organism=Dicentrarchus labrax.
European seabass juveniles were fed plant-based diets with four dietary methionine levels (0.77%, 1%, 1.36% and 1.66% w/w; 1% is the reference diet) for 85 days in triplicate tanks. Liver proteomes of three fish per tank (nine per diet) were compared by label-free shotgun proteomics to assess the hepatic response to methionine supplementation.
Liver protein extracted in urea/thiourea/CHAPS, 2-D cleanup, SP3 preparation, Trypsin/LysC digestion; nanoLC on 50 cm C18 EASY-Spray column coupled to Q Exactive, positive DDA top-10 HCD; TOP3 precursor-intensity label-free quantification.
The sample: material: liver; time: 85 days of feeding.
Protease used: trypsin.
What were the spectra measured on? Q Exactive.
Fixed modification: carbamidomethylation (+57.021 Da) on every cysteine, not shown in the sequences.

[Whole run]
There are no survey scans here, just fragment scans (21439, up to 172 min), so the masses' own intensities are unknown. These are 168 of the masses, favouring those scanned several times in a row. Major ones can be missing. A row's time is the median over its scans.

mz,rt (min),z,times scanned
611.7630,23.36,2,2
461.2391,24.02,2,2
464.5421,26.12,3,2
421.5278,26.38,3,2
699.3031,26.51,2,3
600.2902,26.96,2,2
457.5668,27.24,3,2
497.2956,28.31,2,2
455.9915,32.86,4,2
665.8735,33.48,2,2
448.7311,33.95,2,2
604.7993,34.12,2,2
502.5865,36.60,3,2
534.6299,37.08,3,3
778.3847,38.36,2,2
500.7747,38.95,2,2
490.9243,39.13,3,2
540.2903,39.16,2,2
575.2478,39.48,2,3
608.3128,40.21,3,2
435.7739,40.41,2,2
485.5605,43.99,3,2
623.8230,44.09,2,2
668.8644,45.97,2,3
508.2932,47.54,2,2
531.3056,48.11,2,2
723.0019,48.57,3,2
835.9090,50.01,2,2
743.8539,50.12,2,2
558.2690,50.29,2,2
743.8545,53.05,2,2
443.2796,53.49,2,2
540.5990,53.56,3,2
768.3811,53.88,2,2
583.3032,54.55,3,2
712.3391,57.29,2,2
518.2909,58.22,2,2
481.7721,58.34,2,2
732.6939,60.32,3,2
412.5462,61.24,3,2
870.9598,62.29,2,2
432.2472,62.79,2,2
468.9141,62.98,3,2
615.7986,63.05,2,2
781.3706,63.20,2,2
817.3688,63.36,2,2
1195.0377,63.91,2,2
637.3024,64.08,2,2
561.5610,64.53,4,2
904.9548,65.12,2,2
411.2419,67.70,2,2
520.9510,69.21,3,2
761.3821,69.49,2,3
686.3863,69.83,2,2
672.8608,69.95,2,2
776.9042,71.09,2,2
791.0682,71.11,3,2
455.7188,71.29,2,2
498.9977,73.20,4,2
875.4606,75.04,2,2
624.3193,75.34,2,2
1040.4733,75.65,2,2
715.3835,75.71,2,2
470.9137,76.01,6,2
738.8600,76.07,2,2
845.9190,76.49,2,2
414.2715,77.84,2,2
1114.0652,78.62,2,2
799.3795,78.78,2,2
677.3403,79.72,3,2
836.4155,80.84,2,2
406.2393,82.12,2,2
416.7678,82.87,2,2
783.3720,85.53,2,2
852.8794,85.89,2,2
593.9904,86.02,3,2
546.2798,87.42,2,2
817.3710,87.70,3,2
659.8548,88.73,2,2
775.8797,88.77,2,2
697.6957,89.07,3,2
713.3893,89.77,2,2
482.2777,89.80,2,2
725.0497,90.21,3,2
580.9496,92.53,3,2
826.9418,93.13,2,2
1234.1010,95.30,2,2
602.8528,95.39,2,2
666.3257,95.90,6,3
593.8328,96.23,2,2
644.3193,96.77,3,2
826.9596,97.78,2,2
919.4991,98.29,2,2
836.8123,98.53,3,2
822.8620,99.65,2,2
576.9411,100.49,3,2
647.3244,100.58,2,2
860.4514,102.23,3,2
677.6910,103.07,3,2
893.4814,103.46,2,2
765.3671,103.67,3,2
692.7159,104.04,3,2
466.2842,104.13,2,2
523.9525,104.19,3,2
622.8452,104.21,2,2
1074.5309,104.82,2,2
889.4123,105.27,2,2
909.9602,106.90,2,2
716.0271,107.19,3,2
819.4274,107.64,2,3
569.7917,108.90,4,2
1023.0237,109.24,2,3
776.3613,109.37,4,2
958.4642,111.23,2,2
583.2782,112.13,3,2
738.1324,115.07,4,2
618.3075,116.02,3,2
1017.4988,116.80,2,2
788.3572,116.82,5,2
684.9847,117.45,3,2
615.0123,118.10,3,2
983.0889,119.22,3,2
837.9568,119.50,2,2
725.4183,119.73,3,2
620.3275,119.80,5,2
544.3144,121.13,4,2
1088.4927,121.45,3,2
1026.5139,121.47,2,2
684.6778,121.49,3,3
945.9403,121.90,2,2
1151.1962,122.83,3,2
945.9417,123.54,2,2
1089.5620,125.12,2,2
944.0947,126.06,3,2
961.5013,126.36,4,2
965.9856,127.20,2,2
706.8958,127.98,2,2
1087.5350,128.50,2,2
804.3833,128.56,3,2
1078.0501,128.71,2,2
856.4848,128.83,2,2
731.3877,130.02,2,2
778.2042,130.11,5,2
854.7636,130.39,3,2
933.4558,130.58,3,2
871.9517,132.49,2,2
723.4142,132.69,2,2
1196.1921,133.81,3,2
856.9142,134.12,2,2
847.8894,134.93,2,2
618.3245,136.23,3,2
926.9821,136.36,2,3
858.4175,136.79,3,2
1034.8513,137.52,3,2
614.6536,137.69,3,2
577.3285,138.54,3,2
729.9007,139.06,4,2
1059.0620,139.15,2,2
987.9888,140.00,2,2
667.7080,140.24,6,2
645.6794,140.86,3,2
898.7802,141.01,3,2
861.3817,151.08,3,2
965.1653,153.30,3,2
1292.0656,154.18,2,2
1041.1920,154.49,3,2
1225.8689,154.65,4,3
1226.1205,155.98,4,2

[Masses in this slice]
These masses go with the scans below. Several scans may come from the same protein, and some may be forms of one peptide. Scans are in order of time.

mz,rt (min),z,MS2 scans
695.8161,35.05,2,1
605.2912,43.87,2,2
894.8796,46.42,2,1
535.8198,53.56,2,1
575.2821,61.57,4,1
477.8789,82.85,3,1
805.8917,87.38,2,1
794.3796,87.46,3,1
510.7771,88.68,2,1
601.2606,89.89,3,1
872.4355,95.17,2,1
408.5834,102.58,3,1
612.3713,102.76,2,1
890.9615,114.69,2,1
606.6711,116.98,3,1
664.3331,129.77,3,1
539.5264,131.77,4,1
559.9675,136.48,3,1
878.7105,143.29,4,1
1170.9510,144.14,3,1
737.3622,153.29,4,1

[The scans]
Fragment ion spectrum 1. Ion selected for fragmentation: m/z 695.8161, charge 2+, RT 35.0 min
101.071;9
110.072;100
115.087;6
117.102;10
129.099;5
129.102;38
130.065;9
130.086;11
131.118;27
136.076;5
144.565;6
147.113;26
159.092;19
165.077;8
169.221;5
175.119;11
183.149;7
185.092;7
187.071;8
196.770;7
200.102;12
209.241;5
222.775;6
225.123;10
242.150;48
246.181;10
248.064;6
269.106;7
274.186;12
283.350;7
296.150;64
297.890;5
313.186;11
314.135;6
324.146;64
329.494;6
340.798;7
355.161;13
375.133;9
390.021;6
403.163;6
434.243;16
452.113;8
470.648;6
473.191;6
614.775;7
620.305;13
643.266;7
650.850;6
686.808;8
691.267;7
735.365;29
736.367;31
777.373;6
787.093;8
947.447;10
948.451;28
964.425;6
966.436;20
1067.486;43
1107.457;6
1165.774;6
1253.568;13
Candidate: HWTSMQGEGMVK [near certain]
From: Ferrochelatase (fech, A0A8P4KBL2)
Peak annotations: y1+ = 147.113, y2+ = 246.181, y4+ = 434.243, y6+ = 620.305, y9+ = 966.436, y10+ = 1067.486, y11+ = 1253.568, b2+ = 324.146, b5+ = 643.266, y1-H2O+ = 129.102, y1-NH3+ = 130.086, a2+ = 296.150, prec-H2O++ = 686.808, GE internal = 187.071, GEGM internal = 375.133, immonium Q = 101.071, immonium H = 110.072, immonium W = 159.092

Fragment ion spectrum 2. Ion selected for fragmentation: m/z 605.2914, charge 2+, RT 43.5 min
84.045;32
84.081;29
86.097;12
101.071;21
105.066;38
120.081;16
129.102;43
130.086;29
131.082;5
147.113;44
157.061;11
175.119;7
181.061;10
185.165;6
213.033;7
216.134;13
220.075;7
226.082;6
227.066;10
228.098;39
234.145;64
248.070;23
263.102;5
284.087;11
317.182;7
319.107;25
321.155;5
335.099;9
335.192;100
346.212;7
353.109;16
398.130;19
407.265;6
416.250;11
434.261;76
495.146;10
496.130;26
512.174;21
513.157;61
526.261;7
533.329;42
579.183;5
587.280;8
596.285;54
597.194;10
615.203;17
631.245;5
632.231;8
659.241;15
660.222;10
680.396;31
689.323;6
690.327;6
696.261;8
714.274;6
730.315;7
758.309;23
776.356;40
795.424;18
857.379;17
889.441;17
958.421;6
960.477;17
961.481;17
Candidate: none found

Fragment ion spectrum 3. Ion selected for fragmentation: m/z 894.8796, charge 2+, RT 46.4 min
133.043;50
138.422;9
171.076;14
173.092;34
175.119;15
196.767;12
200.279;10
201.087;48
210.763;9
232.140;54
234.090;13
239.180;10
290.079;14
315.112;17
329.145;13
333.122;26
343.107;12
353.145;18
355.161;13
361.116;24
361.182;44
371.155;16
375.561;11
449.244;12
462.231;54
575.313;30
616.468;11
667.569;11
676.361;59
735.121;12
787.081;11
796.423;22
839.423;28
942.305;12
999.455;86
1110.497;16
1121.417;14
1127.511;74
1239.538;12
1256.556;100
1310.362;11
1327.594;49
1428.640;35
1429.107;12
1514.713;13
Candidate: AECTAEQCYTLTEGR [near certain]
From: Malic enzyme (me1, A0A8C4ECX1)
Peak annotations: y1+ = 175.119, y2+ = 232.140, y3+ = 361.182, y4+ = 462.231, y5+ = 575.313, y6+ = 676.361, y7+ = 839.423, y8+ = 999.455, y9+ = 1127.511, y10+ = 1256.556, y11+ = 1327.594, y12+ = 1428.640, b2+ = 201.087, b3+ = 361.116, y10-NH3+ = 1239.538, b3-H2O+ = 343.107, a2+ = 173.092, a3+ = 333.122, EC internal = 290.079, AEQ internal = 329.145, immonium C(cam) = 133.043

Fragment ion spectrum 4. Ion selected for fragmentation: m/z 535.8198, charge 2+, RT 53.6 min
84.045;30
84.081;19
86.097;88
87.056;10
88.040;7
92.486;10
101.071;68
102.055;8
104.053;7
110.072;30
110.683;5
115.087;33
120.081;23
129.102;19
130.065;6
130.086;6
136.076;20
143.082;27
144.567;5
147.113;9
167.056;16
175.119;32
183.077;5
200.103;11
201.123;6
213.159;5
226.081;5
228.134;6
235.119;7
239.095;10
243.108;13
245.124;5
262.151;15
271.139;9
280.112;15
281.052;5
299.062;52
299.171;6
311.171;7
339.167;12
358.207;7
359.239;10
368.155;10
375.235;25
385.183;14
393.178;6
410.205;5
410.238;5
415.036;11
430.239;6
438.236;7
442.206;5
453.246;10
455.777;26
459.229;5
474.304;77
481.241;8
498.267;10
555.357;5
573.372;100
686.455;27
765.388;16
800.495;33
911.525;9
Candidate: AAQNLVVLSR [near certain]
From: Unc-45 myosin chaperone A (unc45a, A0A8C4F2L0)
Peak annotations: y1+ = 175.119, y2+ = 262.151, y3+ = 375.235, y4+ = 474.304, y5+ = 573.372, y6+ = 686.455, y7+ = 800.495, b2+ = 143.082, b3+ = 271.139, b4+ = 385.183, b5+ = 498.267, y2-NH3+ = 245.124, y3-NH3+ = 358.207, y5-H2O+ = 555.357, y8-NH3+ = 911.525, y8-H2O++ = 455.777, b4-NH3+ = 368.155, b5-NH3+ = 481.241, a2+ = 115.087, AQ internal = 200.103, LS internal = 201.123, LV internal = 213.159, NL internal = 228.134, QN internal = 243.108, immonium Q-NH3 = 84.045, immonium L/I = 86.097, immonium N = 87.056, immonium Q = 101.071

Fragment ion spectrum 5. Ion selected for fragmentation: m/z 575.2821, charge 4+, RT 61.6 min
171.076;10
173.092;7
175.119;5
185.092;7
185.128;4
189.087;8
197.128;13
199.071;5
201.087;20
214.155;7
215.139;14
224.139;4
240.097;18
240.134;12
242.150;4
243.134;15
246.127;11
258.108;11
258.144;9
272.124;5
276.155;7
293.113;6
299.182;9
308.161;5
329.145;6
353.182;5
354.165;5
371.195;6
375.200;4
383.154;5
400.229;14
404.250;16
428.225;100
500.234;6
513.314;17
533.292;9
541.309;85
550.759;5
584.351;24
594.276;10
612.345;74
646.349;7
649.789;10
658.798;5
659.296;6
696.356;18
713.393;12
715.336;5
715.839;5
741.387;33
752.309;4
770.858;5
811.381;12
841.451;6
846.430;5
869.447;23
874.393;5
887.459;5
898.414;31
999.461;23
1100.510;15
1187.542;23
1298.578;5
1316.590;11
Candidate: RAAEIAEQLESTTSDYEKEK [near certain]
From: 60 kDa heat shock protein, mitochondrial (hspd1, A0A8P4KN40)
Peak annotations: y2+ = 276.155, y3+ = 404.250, y4+ = 533.292, y5+ = 696.356, y6+ = 811.381, y7+ = 898.414, y8+ = 999.461, y8++ = 500.234, y9+ = 1100.510, y9++ = 550.759, y10+ = 1187.542, y10++ = 594.276, y11+ = 1316.590, y11++ = 658.798, y12++ = 715.336, b3+ = 299.182, b4+ = 428.225, b5+ = 541.309, b6+ = 612.345, b7+ = 741.387, b7++ = 371.195, b8+ = 869.447, y2-H2O+ = 258.144, y11-H2O+ = 1298.578, y11-H2O++ = 649.789, y13-NH3++ = 770.858, a4+ = 400.229, a5+ = 513.314, a6+ = 584.351, a7+ = 713.393, a8+ = 841.451, ST-H2O internal = 171.076, AE-CO internal = 173.092, IA internal = 185.128, ST internal = 189.087, AE internal = 201.087, QL-CO internal = 214.155, EI-CO internal = 215.139, EQ-H2O internal = 240.097, QL internal = 242.150, EI internal = 243.134, EQ internal = 258.108, AAE internal = 272.124, YE internal = 293.113, AEQ internal = 329.145, y11++ iso1 = 659.296, y12++ iso1 = 715.839

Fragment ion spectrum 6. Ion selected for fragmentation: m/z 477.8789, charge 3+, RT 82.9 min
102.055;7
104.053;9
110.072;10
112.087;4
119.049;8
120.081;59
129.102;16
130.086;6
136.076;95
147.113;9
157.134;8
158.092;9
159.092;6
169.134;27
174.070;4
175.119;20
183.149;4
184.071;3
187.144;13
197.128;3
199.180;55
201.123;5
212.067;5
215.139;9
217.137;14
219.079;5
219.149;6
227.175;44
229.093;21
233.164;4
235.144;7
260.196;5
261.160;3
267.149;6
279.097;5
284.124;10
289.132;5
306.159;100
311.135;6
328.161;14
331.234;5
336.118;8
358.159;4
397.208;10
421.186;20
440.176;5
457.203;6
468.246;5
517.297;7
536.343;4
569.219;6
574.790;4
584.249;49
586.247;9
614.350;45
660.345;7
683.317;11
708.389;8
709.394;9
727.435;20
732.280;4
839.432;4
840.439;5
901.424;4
Candidate: NNVEEYVYDMR [near certain]
From: Heat shock protein 4b (hspa4b, A0A8C4DUU6)
Peak annotations: y1+ = 175.119, y2+ = 306.159, y3+ = 421.186, y4+ = 584.249, y5+ = 683.317, b2+ = 229.093, b3+ = 328.161, b4+ = 457.203, b5+ = 586.247, y1-NH3+ = 158.092, y2-NH3+ = 289.132, b2-NH3+ = 212.067, b3-NH3+ = 311.135, b4-NH3+ = 440.176, b5-NH3+ = 569.219, b6-NH3+ = 732.280, YD internal = 279.097, VEE internal = 358.159, immonium E = 102.055, immonium M = 104.053, immonium R-NH3 = 112.087, immonium Y = 136.076

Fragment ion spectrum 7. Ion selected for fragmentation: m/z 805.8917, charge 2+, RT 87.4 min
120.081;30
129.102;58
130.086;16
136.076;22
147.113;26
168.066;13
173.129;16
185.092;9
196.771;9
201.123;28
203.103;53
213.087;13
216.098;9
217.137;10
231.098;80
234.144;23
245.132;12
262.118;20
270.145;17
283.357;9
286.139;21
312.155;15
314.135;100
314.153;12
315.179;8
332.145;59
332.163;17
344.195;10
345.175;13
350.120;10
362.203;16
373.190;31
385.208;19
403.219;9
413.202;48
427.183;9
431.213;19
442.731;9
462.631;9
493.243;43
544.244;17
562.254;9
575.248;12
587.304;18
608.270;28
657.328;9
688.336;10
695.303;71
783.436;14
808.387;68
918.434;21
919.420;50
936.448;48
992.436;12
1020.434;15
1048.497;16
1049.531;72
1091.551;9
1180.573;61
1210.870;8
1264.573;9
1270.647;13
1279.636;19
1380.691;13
Candidate: TETVMLQISDMQSK [near certain]
From: Tripartite motif containing 25 (LOC127355426, A0A8C4F407)
Peak annotations: y1+ = 147.113, y2+ = 234.144, y3+ = 362.203, y4+ = 493.243, y5+ = 608.270, y6+ = 695.303, y7+ = 808.387, y8+ = 936.448, y9+ = 1049.531, y10+ = 1180.573, y11+ = 1279.636, y12+ = 1380.691, b2+ = 231.098, b3+ = 332.145, b4+ = 431.213, b5+ = 562.254, y1-H2O+ = 129.102, y1-NH3+ = 130.086, y3-H2O+ = 344.195, y3-NH3+ = 345.175, y8-H2O+ = 918.434, y8-NH3+ = 919.420, b2-H2O+ = 213.087, b3-H2O+ = 314.135, b4-H2O+ = 413.202, b5-H2O+ = 544.244, b6-H2O+ = 657.328, a2+ = 203.103, a4+ = 403.219, TV-CO internal = 173.129, TV internal = 201.123, QS internal = 216.098, ML-CO internal = 217.137, ML internal = 245.132, TVM-H2O internal = 314.153, TVM internal = 332.163, MLQ internal = 373.190

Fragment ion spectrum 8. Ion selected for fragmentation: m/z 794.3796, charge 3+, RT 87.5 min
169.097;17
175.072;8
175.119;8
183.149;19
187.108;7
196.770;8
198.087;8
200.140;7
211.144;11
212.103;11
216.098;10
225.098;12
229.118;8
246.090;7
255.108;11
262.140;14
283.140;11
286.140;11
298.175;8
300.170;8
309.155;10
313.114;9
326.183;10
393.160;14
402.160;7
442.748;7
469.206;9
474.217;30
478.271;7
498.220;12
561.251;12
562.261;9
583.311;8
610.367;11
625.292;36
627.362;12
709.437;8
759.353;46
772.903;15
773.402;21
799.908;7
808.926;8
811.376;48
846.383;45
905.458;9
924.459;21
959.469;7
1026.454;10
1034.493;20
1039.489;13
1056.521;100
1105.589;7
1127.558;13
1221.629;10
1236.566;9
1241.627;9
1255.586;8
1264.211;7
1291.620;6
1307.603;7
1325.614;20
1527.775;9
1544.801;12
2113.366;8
Candidate: SHGTELWLDSQAPLSPTSPDDK [near certain]
From: ADP-ribosylation factor GTPase-activating protein 3 (arfgap3, A0A8C4IXA8)
Peak annotations: y2+ = 262.140, y4+ = 474.217, y5+ = 561.251, y7+ = 759.353, y8+ = 846.383, y9+ = 959.469, y10+ = 1056.521, y11+ = 1127.558, b2+ = 225.098, b6+ = 625.292, b7+ = 811.376, b8+ = 924.459, b9+ = 1039.489, b12+ = 1325.614, b11-H2O+ = 1236.566, b12-H2O+ = 1307.603, AP internal = 169.097, PL-CO internal = 183.149, SQ-H2O internal = 198.087, PL internal = 211.144, SQ internal = 216.098, LD internal = 229.118, SPT internal = 286.140, PLS internal = 298.175, LW internal = 300.170, DSQA internal = 402.160, PTSPD internal = 498.220, PLSPTS internal = 583.311
Looks chimeric with: GGASVNMFAPNIDQMHVVNHLK, 3+, precursor 793.73. Ions: y5+ = 610.367, y6+ = 709.437, y9+ = 1105.589, y13+ = 1544.801

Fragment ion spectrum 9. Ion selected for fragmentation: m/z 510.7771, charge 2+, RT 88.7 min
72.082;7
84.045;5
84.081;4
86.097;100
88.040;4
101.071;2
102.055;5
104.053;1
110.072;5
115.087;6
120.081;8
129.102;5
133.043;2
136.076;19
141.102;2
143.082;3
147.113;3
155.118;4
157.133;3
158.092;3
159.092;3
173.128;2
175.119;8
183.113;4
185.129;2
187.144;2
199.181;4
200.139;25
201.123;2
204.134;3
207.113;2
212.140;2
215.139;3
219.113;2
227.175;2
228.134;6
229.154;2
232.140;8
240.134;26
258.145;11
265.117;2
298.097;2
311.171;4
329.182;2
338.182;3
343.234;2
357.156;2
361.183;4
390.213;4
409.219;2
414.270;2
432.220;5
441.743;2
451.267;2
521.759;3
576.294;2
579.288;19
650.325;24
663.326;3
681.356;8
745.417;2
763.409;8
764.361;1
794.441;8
Candidate: GSLLAFAEGR [near certain]
From: Sialidase-1 (A0A8C4E6P1)
Peak annotations: y1+ = 175.119, y2+ = 232.140, y3+ = 361.183, y4+ = 432.220, y5+ = 579.288, y6+ = 650.325, y7+ = 763.409, b3+ = 258.145, y1-NH3+ = 158.092, b3-H2O+ = 240.134, LA-CO internal = 157.133, SL-CO internal = 173.128, SL-H2O internal = 183.113, LA internal = 185.129, LL-CO internal = 199.181, SL internal = 201.123, AF internal = 219.113, LL internal = 227.175, immonium E-H2O = 84.045, immonium L/I = 86.097, immonium E = 102.055, immonium F = 120.081

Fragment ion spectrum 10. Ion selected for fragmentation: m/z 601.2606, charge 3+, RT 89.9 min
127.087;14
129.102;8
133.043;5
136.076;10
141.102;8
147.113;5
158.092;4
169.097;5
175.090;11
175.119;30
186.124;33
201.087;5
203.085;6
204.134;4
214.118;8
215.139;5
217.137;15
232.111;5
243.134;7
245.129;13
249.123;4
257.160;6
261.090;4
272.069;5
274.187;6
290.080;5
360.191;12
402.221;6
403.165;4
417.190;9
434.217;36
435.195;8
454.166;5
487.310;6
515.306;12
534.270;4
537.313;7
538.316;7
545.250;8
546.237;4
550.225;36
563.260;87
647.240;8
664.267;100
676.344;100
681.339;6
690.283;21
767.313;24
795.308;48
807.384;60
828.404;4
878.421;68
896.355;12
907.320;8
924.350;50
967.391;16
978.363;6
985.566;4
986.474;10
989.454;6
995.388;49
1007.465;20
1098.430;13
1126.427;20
Candidate: RYDDNMEAMLECVR [near certain]
From: Proline dehydrogenase (PRODH2, E6ZH40)
Peak annotations: y1+ = 175.119, y2+ = 274.187, y3+ = 434.217, y4+ = 563.260, y5+ = 676.344, y6+ = 807.384, y7+ = 878.421, y8+ = 1007.465, b3+ = 435.195, b4+ = 550.225, b5+ = 664.267, b6+ = 795.308, b7+ = 924.350, b8+ = 995.388, b9+ = 1126.427, y1-NH3+ = 158.092, y2-NH3+ = 257.160, y4-H2O+ = 545.250, y4-NH3+ = 546.237, y8-H2O+ = 989.454, b3-H2O+ = 417.190, b5-NH3+ = 647.240, b7-NH3+ = 907.320, b7-NH3++ = 454.166, b8-NH3+ = 978.363, a6+ = 767.313, a7+ = 896.355, a8+ = 967.391, a9+ = 1098.430, AM-CO internal = 175.090, EA internal = 201.087, AM internal = 203.085, LE-CO internal = 215.139, LE internal = 243.134, ME internal = 261.090, EC-H2O internal = 272.069, EC internal = 290.080, LEC internal = 403.165, immonium C(cam) = 133.043, immonium Y = 136.076

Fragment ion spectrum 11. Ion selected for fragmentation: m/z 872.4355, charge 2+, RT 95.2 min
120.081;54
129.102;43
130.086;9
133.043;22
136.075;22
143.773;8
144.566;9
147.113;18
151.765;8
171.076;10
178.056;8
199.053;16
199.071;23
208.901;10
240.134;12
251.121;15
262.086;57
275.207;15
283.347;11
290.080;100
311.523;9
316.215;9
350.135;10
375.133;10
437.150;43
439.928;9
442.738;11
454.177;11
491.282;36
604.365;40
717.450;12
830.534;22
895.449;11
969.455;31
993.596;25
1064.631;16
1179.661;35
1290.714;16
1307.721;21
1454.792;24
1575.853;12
Candidate: CEFQDAYLLLSEKK [near certain]
From: 60 kDa heat shock protein, mitochondrial (hspd1, A0A8P4KN40)
Peak annotations: y1+ = 147.113, y2+ = 275.207, y4+ = 491.282, y5+ = 604.365, y6+ = 717.450, y7+ = 830.534, y8+ = 993.596, y9+ = 1064.631, y10+ = 1179.661, y11+ = 1307.721, y12+ = 1454.792, b2+ = 290.080, b3+ = 437.150, y1-H2O+ = 129.102, y1-NH3+ = 130.086, a1+ = 133.043, a2+ = 262.086, DAY internal = 350.135, immonium F = 120.081, immonium Y = 136.075

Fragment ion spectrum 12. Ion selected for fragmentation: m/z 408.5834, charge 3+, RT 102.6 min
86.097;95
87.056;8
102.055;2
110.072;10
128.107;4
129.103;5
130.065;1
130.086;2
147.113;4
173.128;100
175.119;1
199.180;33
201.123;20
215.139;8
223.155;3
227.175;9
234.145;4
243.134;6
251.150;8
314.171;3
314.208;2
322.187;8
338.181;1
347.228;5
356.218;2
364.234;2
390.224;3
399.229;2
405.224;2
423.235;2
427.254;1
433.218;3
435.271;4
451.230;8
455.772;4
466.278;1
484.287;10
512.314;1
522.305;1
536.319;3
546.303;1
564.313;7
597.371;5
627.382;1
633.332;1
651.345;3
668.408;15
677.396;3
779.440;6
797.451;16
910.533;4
Candidate: SLLLEALHLSK [near certain]
From: Proline dehydrogenase (PRODH2, E6ZH40)
Peak annotations: y1+ = 147.113, y2+ = 234.145, y3+ = 347.228, y4+ = 484.287, y5+ = 597.371, y6+ = 668.408, y7+ = 797.451, y7++ = 399.229, y8+ = 910.533, y8++ = 455.772, y9++ = 512.314, b2+ = 201.123, b3+ = 314.208, y1-H2O+ = 129.103, y1-NH3+ = 130.086, y4-H2O+ = 466.278, y7-H2O+ = 779.440, y7-H2O++ = 390.224, a2+ = 173.128, LL-CO internal = 199.180, LE-CO internal = 215.139, LH-CO internal = 223.155, LL internal = 227.175, LE internal = 243.134, LH internal = 251.150, LEA internal = 314.171, ALH internal = 322.187, HLS internal = 338.181, LLE internal = 356.218, LHL internal = 364.234, LLEA internal = 427.254, ALHL internal = 435.271, EALH internal = 451.230, immonium L/I = 86.097, immonium E = 102.055, immonium H = 110.072

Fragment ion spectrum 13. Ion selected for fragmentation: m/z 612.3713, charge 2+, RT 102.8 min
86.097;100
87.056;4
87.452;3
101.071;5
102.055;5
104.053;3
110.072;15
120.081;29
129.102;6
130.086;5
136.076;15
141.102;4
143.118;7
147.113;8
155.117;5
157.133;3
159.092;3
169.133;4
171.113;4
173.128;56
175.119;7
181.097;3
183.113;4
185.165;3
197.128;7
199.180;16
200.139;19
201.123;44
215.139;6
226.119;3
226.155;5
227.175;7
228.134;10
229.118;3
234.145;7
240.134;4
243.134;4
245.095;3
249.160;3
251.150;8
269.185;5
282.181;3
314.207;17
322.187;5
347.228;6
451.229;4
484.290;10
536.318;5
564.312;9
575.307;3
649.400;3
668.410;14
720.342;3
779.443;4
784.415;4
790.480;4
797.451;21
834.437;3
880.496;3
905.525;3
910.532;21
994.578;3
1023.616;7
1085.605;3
Same neutral mass as scan 12, in a different charge state and at about the same time. Recurring here: that scan's b3+, y1+, y2+, y3+, y4+, y6+, y7+ and y8+.
Candidate: SLLLEALHLSK [near certain]
From: Proline dehydrogenase (PRODH2, E6ZH40)
Peak annotations: y1+ = 147.113, y2+ = 234.145, y3+ = 347.228, y4+ = 484.290, y6+ = 668.410, y7+ = 797.451, y8+ = 910.532, y9+ = 1023.616, b2+ = 201.123, b3+ = 314.207, y1-H2O+ = 129.102, y1-NH3+ = 130.086, y7-H2O+ = 779.443, b2-H2O+ = 183.113, a2+ = 173.128, LL-CO internal = 199.180, LE-CO internal = 215.139, LL internal = 227.175, LE internal = 243.134, LH internal = 251.150, ALH internal = 322.187, EALH internal = 451.229, immonium L/I = 86.097, immonium E = 102.055, immonium H = 110.072

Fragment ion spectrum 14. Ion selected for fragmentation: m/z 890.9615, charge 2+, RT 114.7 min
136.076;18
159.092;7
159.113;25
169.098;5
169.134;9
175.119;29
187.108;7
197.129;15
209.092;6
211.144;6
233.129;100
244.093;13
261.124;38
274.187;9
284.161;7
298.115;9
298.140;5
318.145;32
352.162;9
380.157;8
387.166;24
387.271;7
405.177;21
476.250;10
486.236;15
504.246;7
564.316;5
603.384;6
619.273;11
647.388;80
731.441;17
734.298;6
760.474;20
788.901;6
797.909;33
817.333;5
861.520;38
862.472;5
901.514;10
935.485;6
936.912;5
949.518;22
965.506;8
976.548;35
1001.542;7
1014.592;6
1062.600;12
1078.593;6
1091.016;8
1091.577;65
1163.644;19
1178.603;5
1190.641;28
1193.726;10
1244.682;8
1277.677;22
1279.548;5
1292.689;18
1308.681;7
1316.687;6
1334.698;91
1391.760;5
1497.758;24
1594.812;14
Candidate: SVPYGSVDDTLPYLVR [near certain]
From: Proline dehydrogenase (PRODH2, E6ZH40)
Peak annotations: y1+ = 175.119, y2+ = 274.187, y3+ = 387.271, y5+ = 647.388, y6+ = 760.474, y7+ = 861.520, y8+ = 976.548, y9+ = 1091.577, y10+ = 1190.641, y11+ = 1277.677, y12+ = 1334.698, y13+ = 1497.758, y14+ = 1594.812, y14++ = 797.909, b2+ = 187.108, b3+ = 284.161, b5+ = 504.246, y12-H2O+ = 1316.687, y14-H2O++ = 788.901, b2-H2O+ = 169.098, b5-H2O+ = 486.236, a2+ = 159.113, a5+ = 476.250, VP-CO internal = 169.134, VP internal = 197.129, LP internal = 211.144, PY-CO internal = 233.129, PY internal = 261.124, PYG internal = 318.145, PYGS internal = 405.177, PYGSVD internal = 619.273, immonium Y = 136.076

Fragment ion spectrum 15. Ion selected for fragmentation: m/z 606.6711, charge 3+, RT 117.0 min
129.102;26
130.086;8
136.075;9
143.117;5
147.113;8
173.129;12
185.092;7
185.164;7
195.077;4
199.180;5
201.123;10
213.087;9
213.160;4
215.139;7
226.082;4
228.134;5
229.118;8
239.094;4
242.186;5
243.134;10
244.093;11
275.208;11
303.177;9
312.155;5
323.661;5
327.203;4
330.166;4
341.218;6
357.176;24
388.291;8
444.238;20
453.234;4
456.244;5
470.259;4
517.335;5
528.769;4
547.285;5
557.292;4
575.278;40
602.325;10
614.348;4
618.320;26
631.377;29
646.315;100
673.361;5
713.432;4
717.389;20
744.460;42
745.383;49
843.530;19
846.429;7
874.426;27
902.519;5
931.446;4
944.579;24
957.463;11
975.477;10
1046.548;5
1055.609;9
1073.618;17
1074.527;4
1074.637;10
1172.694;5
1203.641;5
Candidate: RGVMMAVETVINELKK [near certain]
From: 60 kDa heat shock protein, mitochondrial (hspd1, A0A8P4KN40)
Peak annotations: y1+ = 147.113, y2+ = 275.208, y3+ = 388.291, y4+ = 517.335, y5+ = 631.377, y6+ = 744.460, y7+ = 843.530, y8+ = 944.579, y9+ = 1073.618, y10+ = 1172.694, b4+ = 444.238, b5+ = 575.278, b6+ = 646.315, b6++ = 323.661, b7+ = 745.383, b8+ = 874.426, b9+ = 975.477, y1-H2O+ = 129.102, y1-NH3+ = 130.086, y5-NH3+ = 614.348, y9-H2O+ = 1055.609, b9-H2O+ = 957.463, b10-H2O++ = 528.769, a5+ = 547.285, a6+ = 618.320, a7+ = 717.389, a8+ = 846.429, TV-CO internal = 173.129, VI-CO internal = 185.164, TV internal = 201.123, VI internal = 213.160, EL-CO internal = 215.139, NE-H2O internal = 226.082, IN internal = 228.134, VE internal = 229.118, LK internal = 242.186, EL internal = 243.134, NE internal = 244.093, VET-H2O internal = 312.155, VIN internal = 327.203, VET internal = 330.166, INE internal = 357.176, VINE internal = 456.244, INEL internal = 470.259

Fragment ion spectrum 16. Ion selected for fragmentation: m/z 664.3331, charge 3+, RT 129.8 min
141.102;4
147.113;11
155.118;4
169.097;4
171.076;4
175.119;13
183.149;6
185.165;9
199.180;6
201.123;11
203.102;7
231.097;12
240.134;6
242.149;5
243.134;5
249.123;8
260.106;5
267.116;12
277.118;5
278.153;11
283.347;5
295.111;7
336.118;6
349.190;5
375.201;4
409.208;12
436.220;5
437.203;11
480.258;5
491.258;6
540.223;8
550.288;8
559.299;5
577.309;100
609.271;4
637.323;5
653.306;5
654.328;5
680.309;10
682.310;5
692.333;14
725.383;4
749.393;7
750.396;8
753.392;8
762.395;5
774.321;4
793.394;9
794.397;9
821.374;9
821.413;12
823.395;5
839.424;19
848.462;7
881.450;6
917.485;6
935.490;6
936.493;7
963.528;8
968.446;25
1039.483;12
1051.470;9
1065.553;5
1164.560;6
Candidate: QPDILSANLAFEDPSAFR [near certain]
From: Proline dehydrogenase (PRODH2, E6ZH40)
Peak annotations: y1+ = 175.119, y4+ = 480.258, y5+ = 577.309, y6+ = 692.333, y7+ = 821.374, y8+ = 968.446, y9+ = 1039.483, b7+ = 725.383, b8+ = 839.424, y5-H2O+ = 559.299, b4-H2O+ = 436.220, b4-NH3+ = 437.203, b5-NH3+ = 550.288, b6-NH3+ = 637.323, b8-H2O+ = 821.413, b9-NH3+ = 935.490, LS internal = 201.123, FE-CO internal = 249.123, FE internal = 277.118, b9-NH3+ iso1 = 936.493
Looks chimeric with: VIAEHQAVSFLLAEMAMK, 3+, precursor 663.35. Ions: y1+ = 147.113, y2+ = 278.153, y3+ = 349.190, y5+ = 609.271, y6+ = 680.309, b7+ = 749.393, y7+ = 793.394, b8+ = 848.462

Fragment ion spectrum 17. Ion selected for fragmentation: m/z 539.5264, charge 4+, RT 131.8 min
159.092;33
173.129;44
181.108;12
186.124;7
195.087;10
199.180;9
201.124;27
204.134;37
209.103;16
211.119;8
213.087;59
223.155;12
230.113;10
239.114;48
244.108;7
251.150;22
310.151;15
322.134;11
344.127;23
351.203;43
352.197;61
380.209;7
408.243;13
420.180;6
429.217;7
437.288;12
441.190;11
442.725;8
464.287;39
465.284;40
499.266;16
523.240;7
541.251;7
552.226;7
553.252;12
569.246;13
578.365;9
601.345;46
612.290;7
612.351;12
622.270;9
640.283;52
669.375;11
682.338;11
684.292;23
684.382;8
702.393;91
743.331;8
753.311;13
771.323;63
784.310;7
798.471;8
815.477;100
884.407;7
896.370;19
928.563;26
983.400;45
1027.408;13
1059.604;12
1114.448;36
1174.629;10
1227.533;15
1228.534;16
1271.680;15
Candidate: ISGWTHAMPDMIITHLFGK [near certain]
From: N-myc downstream regulated 1a (ndrg1a, A0A8C4I191)
Peak annotations: y2+ = 204.134, y3+ = 351.203, y4+ = 464.287, y5+ = 601.345, y6+ = 702.393, y7+ = 815.477, y7++ = 408.243, y8+ = 928.563, y9+ = 1059.604, y10+ = 1174.629, y11+ = 1271.680, b2+ = 201.124, b8+ = 884.407, b11+ = 1227.533, y2-H2O+ = 186.124, y6-H2O+ = 684.382, a2+ = 173.129, HA-CO internal = 181.108, HA internal = 209.103, TH-CO internal = 211.119, PD internal = 213.087, HL-CO internal = 223.155, TH internal = 239.114, GW internal = 244.108, HL internal = 251.150, THA internal = 310.151, MPD internal = 344.127, ITH internal = 352.197, THAM internal = 441.190, IITH internal = 465.284, THLF internal = 499.266, immonium W = 159.092, b11+ iso1 = 1228.534

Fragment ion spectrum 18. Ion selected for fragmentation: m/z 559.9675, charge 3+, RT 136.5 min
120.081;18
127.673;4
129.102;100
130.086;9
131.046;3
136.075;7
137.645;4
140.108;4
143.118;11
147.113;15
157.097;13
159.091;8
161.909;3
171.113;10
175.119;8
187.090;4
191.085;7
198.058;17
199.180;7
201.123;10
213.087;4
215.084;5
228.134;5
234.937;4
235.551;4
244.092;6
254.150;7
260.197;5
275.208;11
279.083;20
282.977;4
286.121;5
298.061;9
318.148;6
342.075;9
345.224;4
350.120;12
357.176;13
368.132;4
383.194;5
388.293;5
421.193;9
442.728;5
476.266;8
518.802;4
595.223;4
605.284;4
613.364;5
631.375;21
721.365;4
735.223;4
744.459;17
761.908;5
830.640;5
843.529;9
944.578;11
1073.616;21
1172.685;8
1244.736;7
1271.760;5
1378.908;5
Compared with scan 15, this peptide measures about 140.11 Da lighter. The peaks in common include scan 15's y2+, y3+, y5+, y6+, y7+, y8+, y9+ and y10+. Moved by the same mass: that scan's b7+ to 605.284 (b6+ here).
Candidate: GVM(ox)MAVETVINELKK [likely] or GVMM(ox)AVETVINELKK [long shot]
Too few site-determining ions to place the modification firmly.
From: 60 kDa heat shock protein, mitochondrial (hspd1, A0A8P4KN40)
Peak annotations for the first candidate: y1+ = 147.113, y2+ = 275.208, y3+ = 388.293, y5+ = 631.375, y6+ = 744.459, y7+ = 843.529, y8+ = 944.578, y9+ = 1073.616, y10+ = 1172.685, b2+ = 157.097, b6+ = 605.284, y1-NH3+ = 130.086, y5-H2O+ = 613.364, b3-H2O+ = 286.121, a2+ = 129.102, AV-CO internal = 143.118, AV internal = 171.113, TV internal = 201.123, IN internal = 228.134, NE internal = 244.092, M(ox)M internal = 279.083, M(ox)MA internal = 350.120, INE internal = 357.176

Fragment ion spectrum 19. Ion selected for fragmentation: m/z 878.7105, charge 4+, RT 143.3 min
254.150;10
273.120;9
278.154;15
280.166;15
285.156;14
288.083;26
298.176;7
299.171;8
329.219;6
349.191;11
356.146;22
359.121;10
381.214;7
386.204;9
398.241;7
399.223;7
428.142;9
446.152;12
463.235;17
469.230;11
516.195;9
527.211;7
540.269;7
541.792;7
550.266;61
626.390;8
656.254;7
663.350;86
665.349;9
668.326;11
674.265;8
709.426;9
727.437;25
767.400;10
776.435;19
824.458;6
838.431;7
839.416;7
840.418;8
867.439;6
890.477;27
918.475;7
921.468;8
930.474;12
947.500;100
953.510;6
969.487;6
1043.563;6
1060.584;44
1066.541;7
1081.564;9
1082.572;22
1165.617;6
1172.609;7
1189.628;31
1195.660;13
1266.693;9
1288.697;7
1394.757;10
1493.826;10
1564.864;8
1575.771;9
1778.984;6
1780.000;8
Candidate: LSKPVTTPEEIAQVATISAN(deam)GDVEIGNIISNAMK [very likely]
From: 60 kDa heat shock protein, mitochondrial (hspd1, A0A8P4KN40)
Peak annotations: y2+ = 278.154, y3+ = 349.191, y4+ = 463.235, y5+ = 550.266, y6+ = 663.350, y7+ = 776.435, y8+ = 890.477, y9+ = 947.500, y10+ = 1060.584, y11+ = 1189.628, y12+ = 1288.697, y15+ = 1575.771, b3+ = 329.219, b6+ = 626.390, b7+ = 727.437, b10+ = 1082.572, b10++ = 541.792, b11+ = 1195.660, b12+ = 1266.693, b13+ = 1394.757, b14+ = 1493.826, b15+ = 1564.864, b17+ = 1778.984, y9-NH3+ = 930.474, y10-NH3+ = 1043.563, y11-NH3+ = 1172.609, b7-H2O+ = 709.426, b16-H2O++ = 824.458, SNA internal = 273.120, PVT-H2O internal = 280.166, IGN internal = 285.156, N(deam)GD internal = 288.083, PVT internal = 298.176, AQV internal = 299.171, PEE internal = 356.146, AN(deam)GD internal = 359.121, ISNA internal = 386.204, IGNI internal = 398.241, PVTT internal = 399.223, PEEI internal = 469.230, PEEIA internal = 540.269, PEEIAQ internal = 668.326, b17+ iso1 = 1780.000

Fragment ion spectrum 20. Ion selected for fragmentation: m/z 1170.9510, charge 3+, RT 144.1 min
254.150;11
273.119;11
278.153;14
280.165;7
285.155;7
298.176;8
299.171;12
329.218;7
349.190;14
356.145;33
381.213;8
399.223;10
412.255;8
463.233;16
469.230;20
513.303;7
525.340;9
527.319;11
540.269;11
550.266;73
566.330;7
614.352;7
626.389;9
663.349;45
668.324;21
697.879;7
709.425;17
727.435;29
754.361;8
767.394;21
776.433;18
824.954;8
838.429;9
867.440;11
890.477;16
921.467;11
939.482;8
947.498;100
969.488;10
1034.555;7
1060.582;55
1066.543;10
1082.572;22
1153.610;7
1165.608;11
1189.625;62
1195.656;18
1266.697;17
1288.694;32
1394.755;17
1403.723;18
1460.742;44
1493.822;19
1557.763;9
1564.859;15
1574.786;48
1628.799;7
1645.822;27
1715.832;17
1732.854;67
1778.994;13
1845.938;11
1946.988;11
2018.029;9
Relative to scan 19, this peptide measures about 0.98 Da lighter. The peaks in common include that scan's y5+, y6+, y7+, y8+, y9+, y10+, y11+ and y12+. Moved by the same mass: scan 19's y15+ to 1574.786.
Candidate: LSKPVTTPEEIAQVATISANGDVEIGNIISNAMK [near certain]
From: 60 kDa heat shock protein, mitochondrial (hspd1, A0A8P4KN40)
Peak annotations: y2+ = 278.153, y3+ = 349.190, y4+ = 463.233, y5+ = 550.266, y6+ = 663.349, y7+ = 776.433, y8+ = 890.477, y9+ = 947.498, y10+ = 1060.582, y11+ = 1189.625, y12+ = 1288.694, y13+ = 1403.723, y14+ = 1460.742, y15+ = 1574.786, y16+ = 1645.822, y17+ = 1732.854, y18+ = 1845.938, y19+ = 1946.988, y20+ = 2018.029, b3+ = 329.218, b5+ = 525.340, b6+ = 626.389, b7+ = 727.435, b10+ = 1082.572, b11+ = 1195.656, b12+ = 1266.697, b13+ = 1394.755, b13++ = 697.879, b14+ = 1493.822, b15+ = 1564.859, b17+ = 1778.994, y15-NH3+ = 1557.763, y16-NH3+ = 1628.799, y17-NH3+ = 1715.832, b7-H2O+ = 709.425, SAN internal = 273.119, PVT-H2O internal = 280.165, IGN internal = 285.155, PVT internal = 298.176, AQV internal = 299.171, PEE internal = 356.145, PVTT internal = 399.223, SKPV internal = 412.255, PEEI internal = 469.230, PEEIA internal = 540.269, PEEIAQ internal = 668.324

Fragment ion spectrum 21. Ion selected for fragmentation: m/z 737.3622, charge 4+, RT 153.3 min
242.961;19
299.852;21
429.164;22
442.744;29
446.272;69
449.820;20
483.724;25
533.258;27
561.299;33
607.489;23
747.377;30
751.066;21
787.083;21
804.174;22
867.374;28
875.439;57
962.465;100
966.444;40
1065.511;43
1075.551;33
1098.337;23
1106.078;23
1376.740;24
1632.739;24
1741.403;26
Candidate: GHSHFVSDVVISSDGQFALSGAWDGTLR selected as M+1 [very likely]
From: Small ribosomal subunit protein RACK1 (rack1, A0A8P4K825)
Peak annotations: y4+ = 446.272, y5+ = 561.299, y6+ = 747.377, y8+ = 875.439, y9+ = 962.465, y10+ = 1075.551, b8+ = 867.374, b9+ = 966.444, b9++ = 483.724, b10+ = 1065.511, b10++ = 533.258

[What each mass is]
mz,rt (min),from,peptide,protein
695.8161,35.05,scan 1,HWTSMQGEGMVK,fech
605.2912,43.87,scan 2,unknown,-
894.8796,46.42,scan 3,AECTAEQCYTLTEGR,me1
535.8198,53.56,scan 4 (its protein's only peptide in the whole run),AAQNLVVLSR,unc45a (rests on one peptide)
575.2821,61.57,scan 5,RAAEIAEQLESTTSDYEKEK,hspd1
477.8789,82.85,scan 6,NNVEEYVYDMR,hspa4b
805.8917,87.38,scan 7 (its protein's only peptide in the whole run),TETVMLQISDMQSK,Tripartite motif containing 25 (A0A8C4F407) (rests on one peptide)
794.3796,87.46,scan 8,SHGTELWLDSQAPLSPTSPDDK,arfgap3
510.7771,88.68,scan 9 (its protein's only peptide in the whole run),GSLLAFAEGR,Sialidase-1 (A0A8C4E6P1) (rests on one peptide)
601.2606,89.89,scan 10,RYDDNMEAMLECVR,PRODH2
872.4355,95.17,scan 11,CEFQDAYLLLSEKK,hspd1
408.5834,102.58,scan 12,SLLLEALHLSK,PRODH2
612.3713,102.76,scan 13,SLLLEALHLSK,PRODH2
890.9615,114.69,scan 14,SVPYGSVDDTLPYLVR,PRODH2
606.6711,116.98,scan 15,RGVMMAVETVINELKK,hspd1
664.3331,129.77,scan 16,QPDILSANLAFEDPSAFR,PRODH2
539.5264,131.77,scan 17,ISGWTHAMPDMIITHLFGK,ndrg1a
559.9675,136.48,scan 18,GVM(ox)MAVETVINELKK (site uncertain),hspd1
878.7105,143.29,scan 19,LSKPVTTPEEIAQVATISAN(deam)GDVEIGNIISNAMK,hspd1
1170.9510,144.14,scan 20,LSKPVTTPEEIAQVATISANGDVEIGNIISNAMK,hspd1
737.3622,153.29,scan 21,GHSHFVSDVVISSDGQFALSGAWDGTLR selected as M+1,rack1

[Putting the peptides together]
- Scans 5, 11, 15, 18, 19 and 20: 5 peptides of 60 kDa heat shock protein, mitochondrial (hspd1, A0A8P4KN40). These scans cover residues 142-191, 237-250 and 370-389 of its 579 residues.
- Scans 10, 12, 13, 14 and 16: 4 peptides of Proline dehydrogenase (PRODH2, E6ZH40). These scans cover residues 32-49, 144-157, 286-296 and 414-429 of its 462 residues.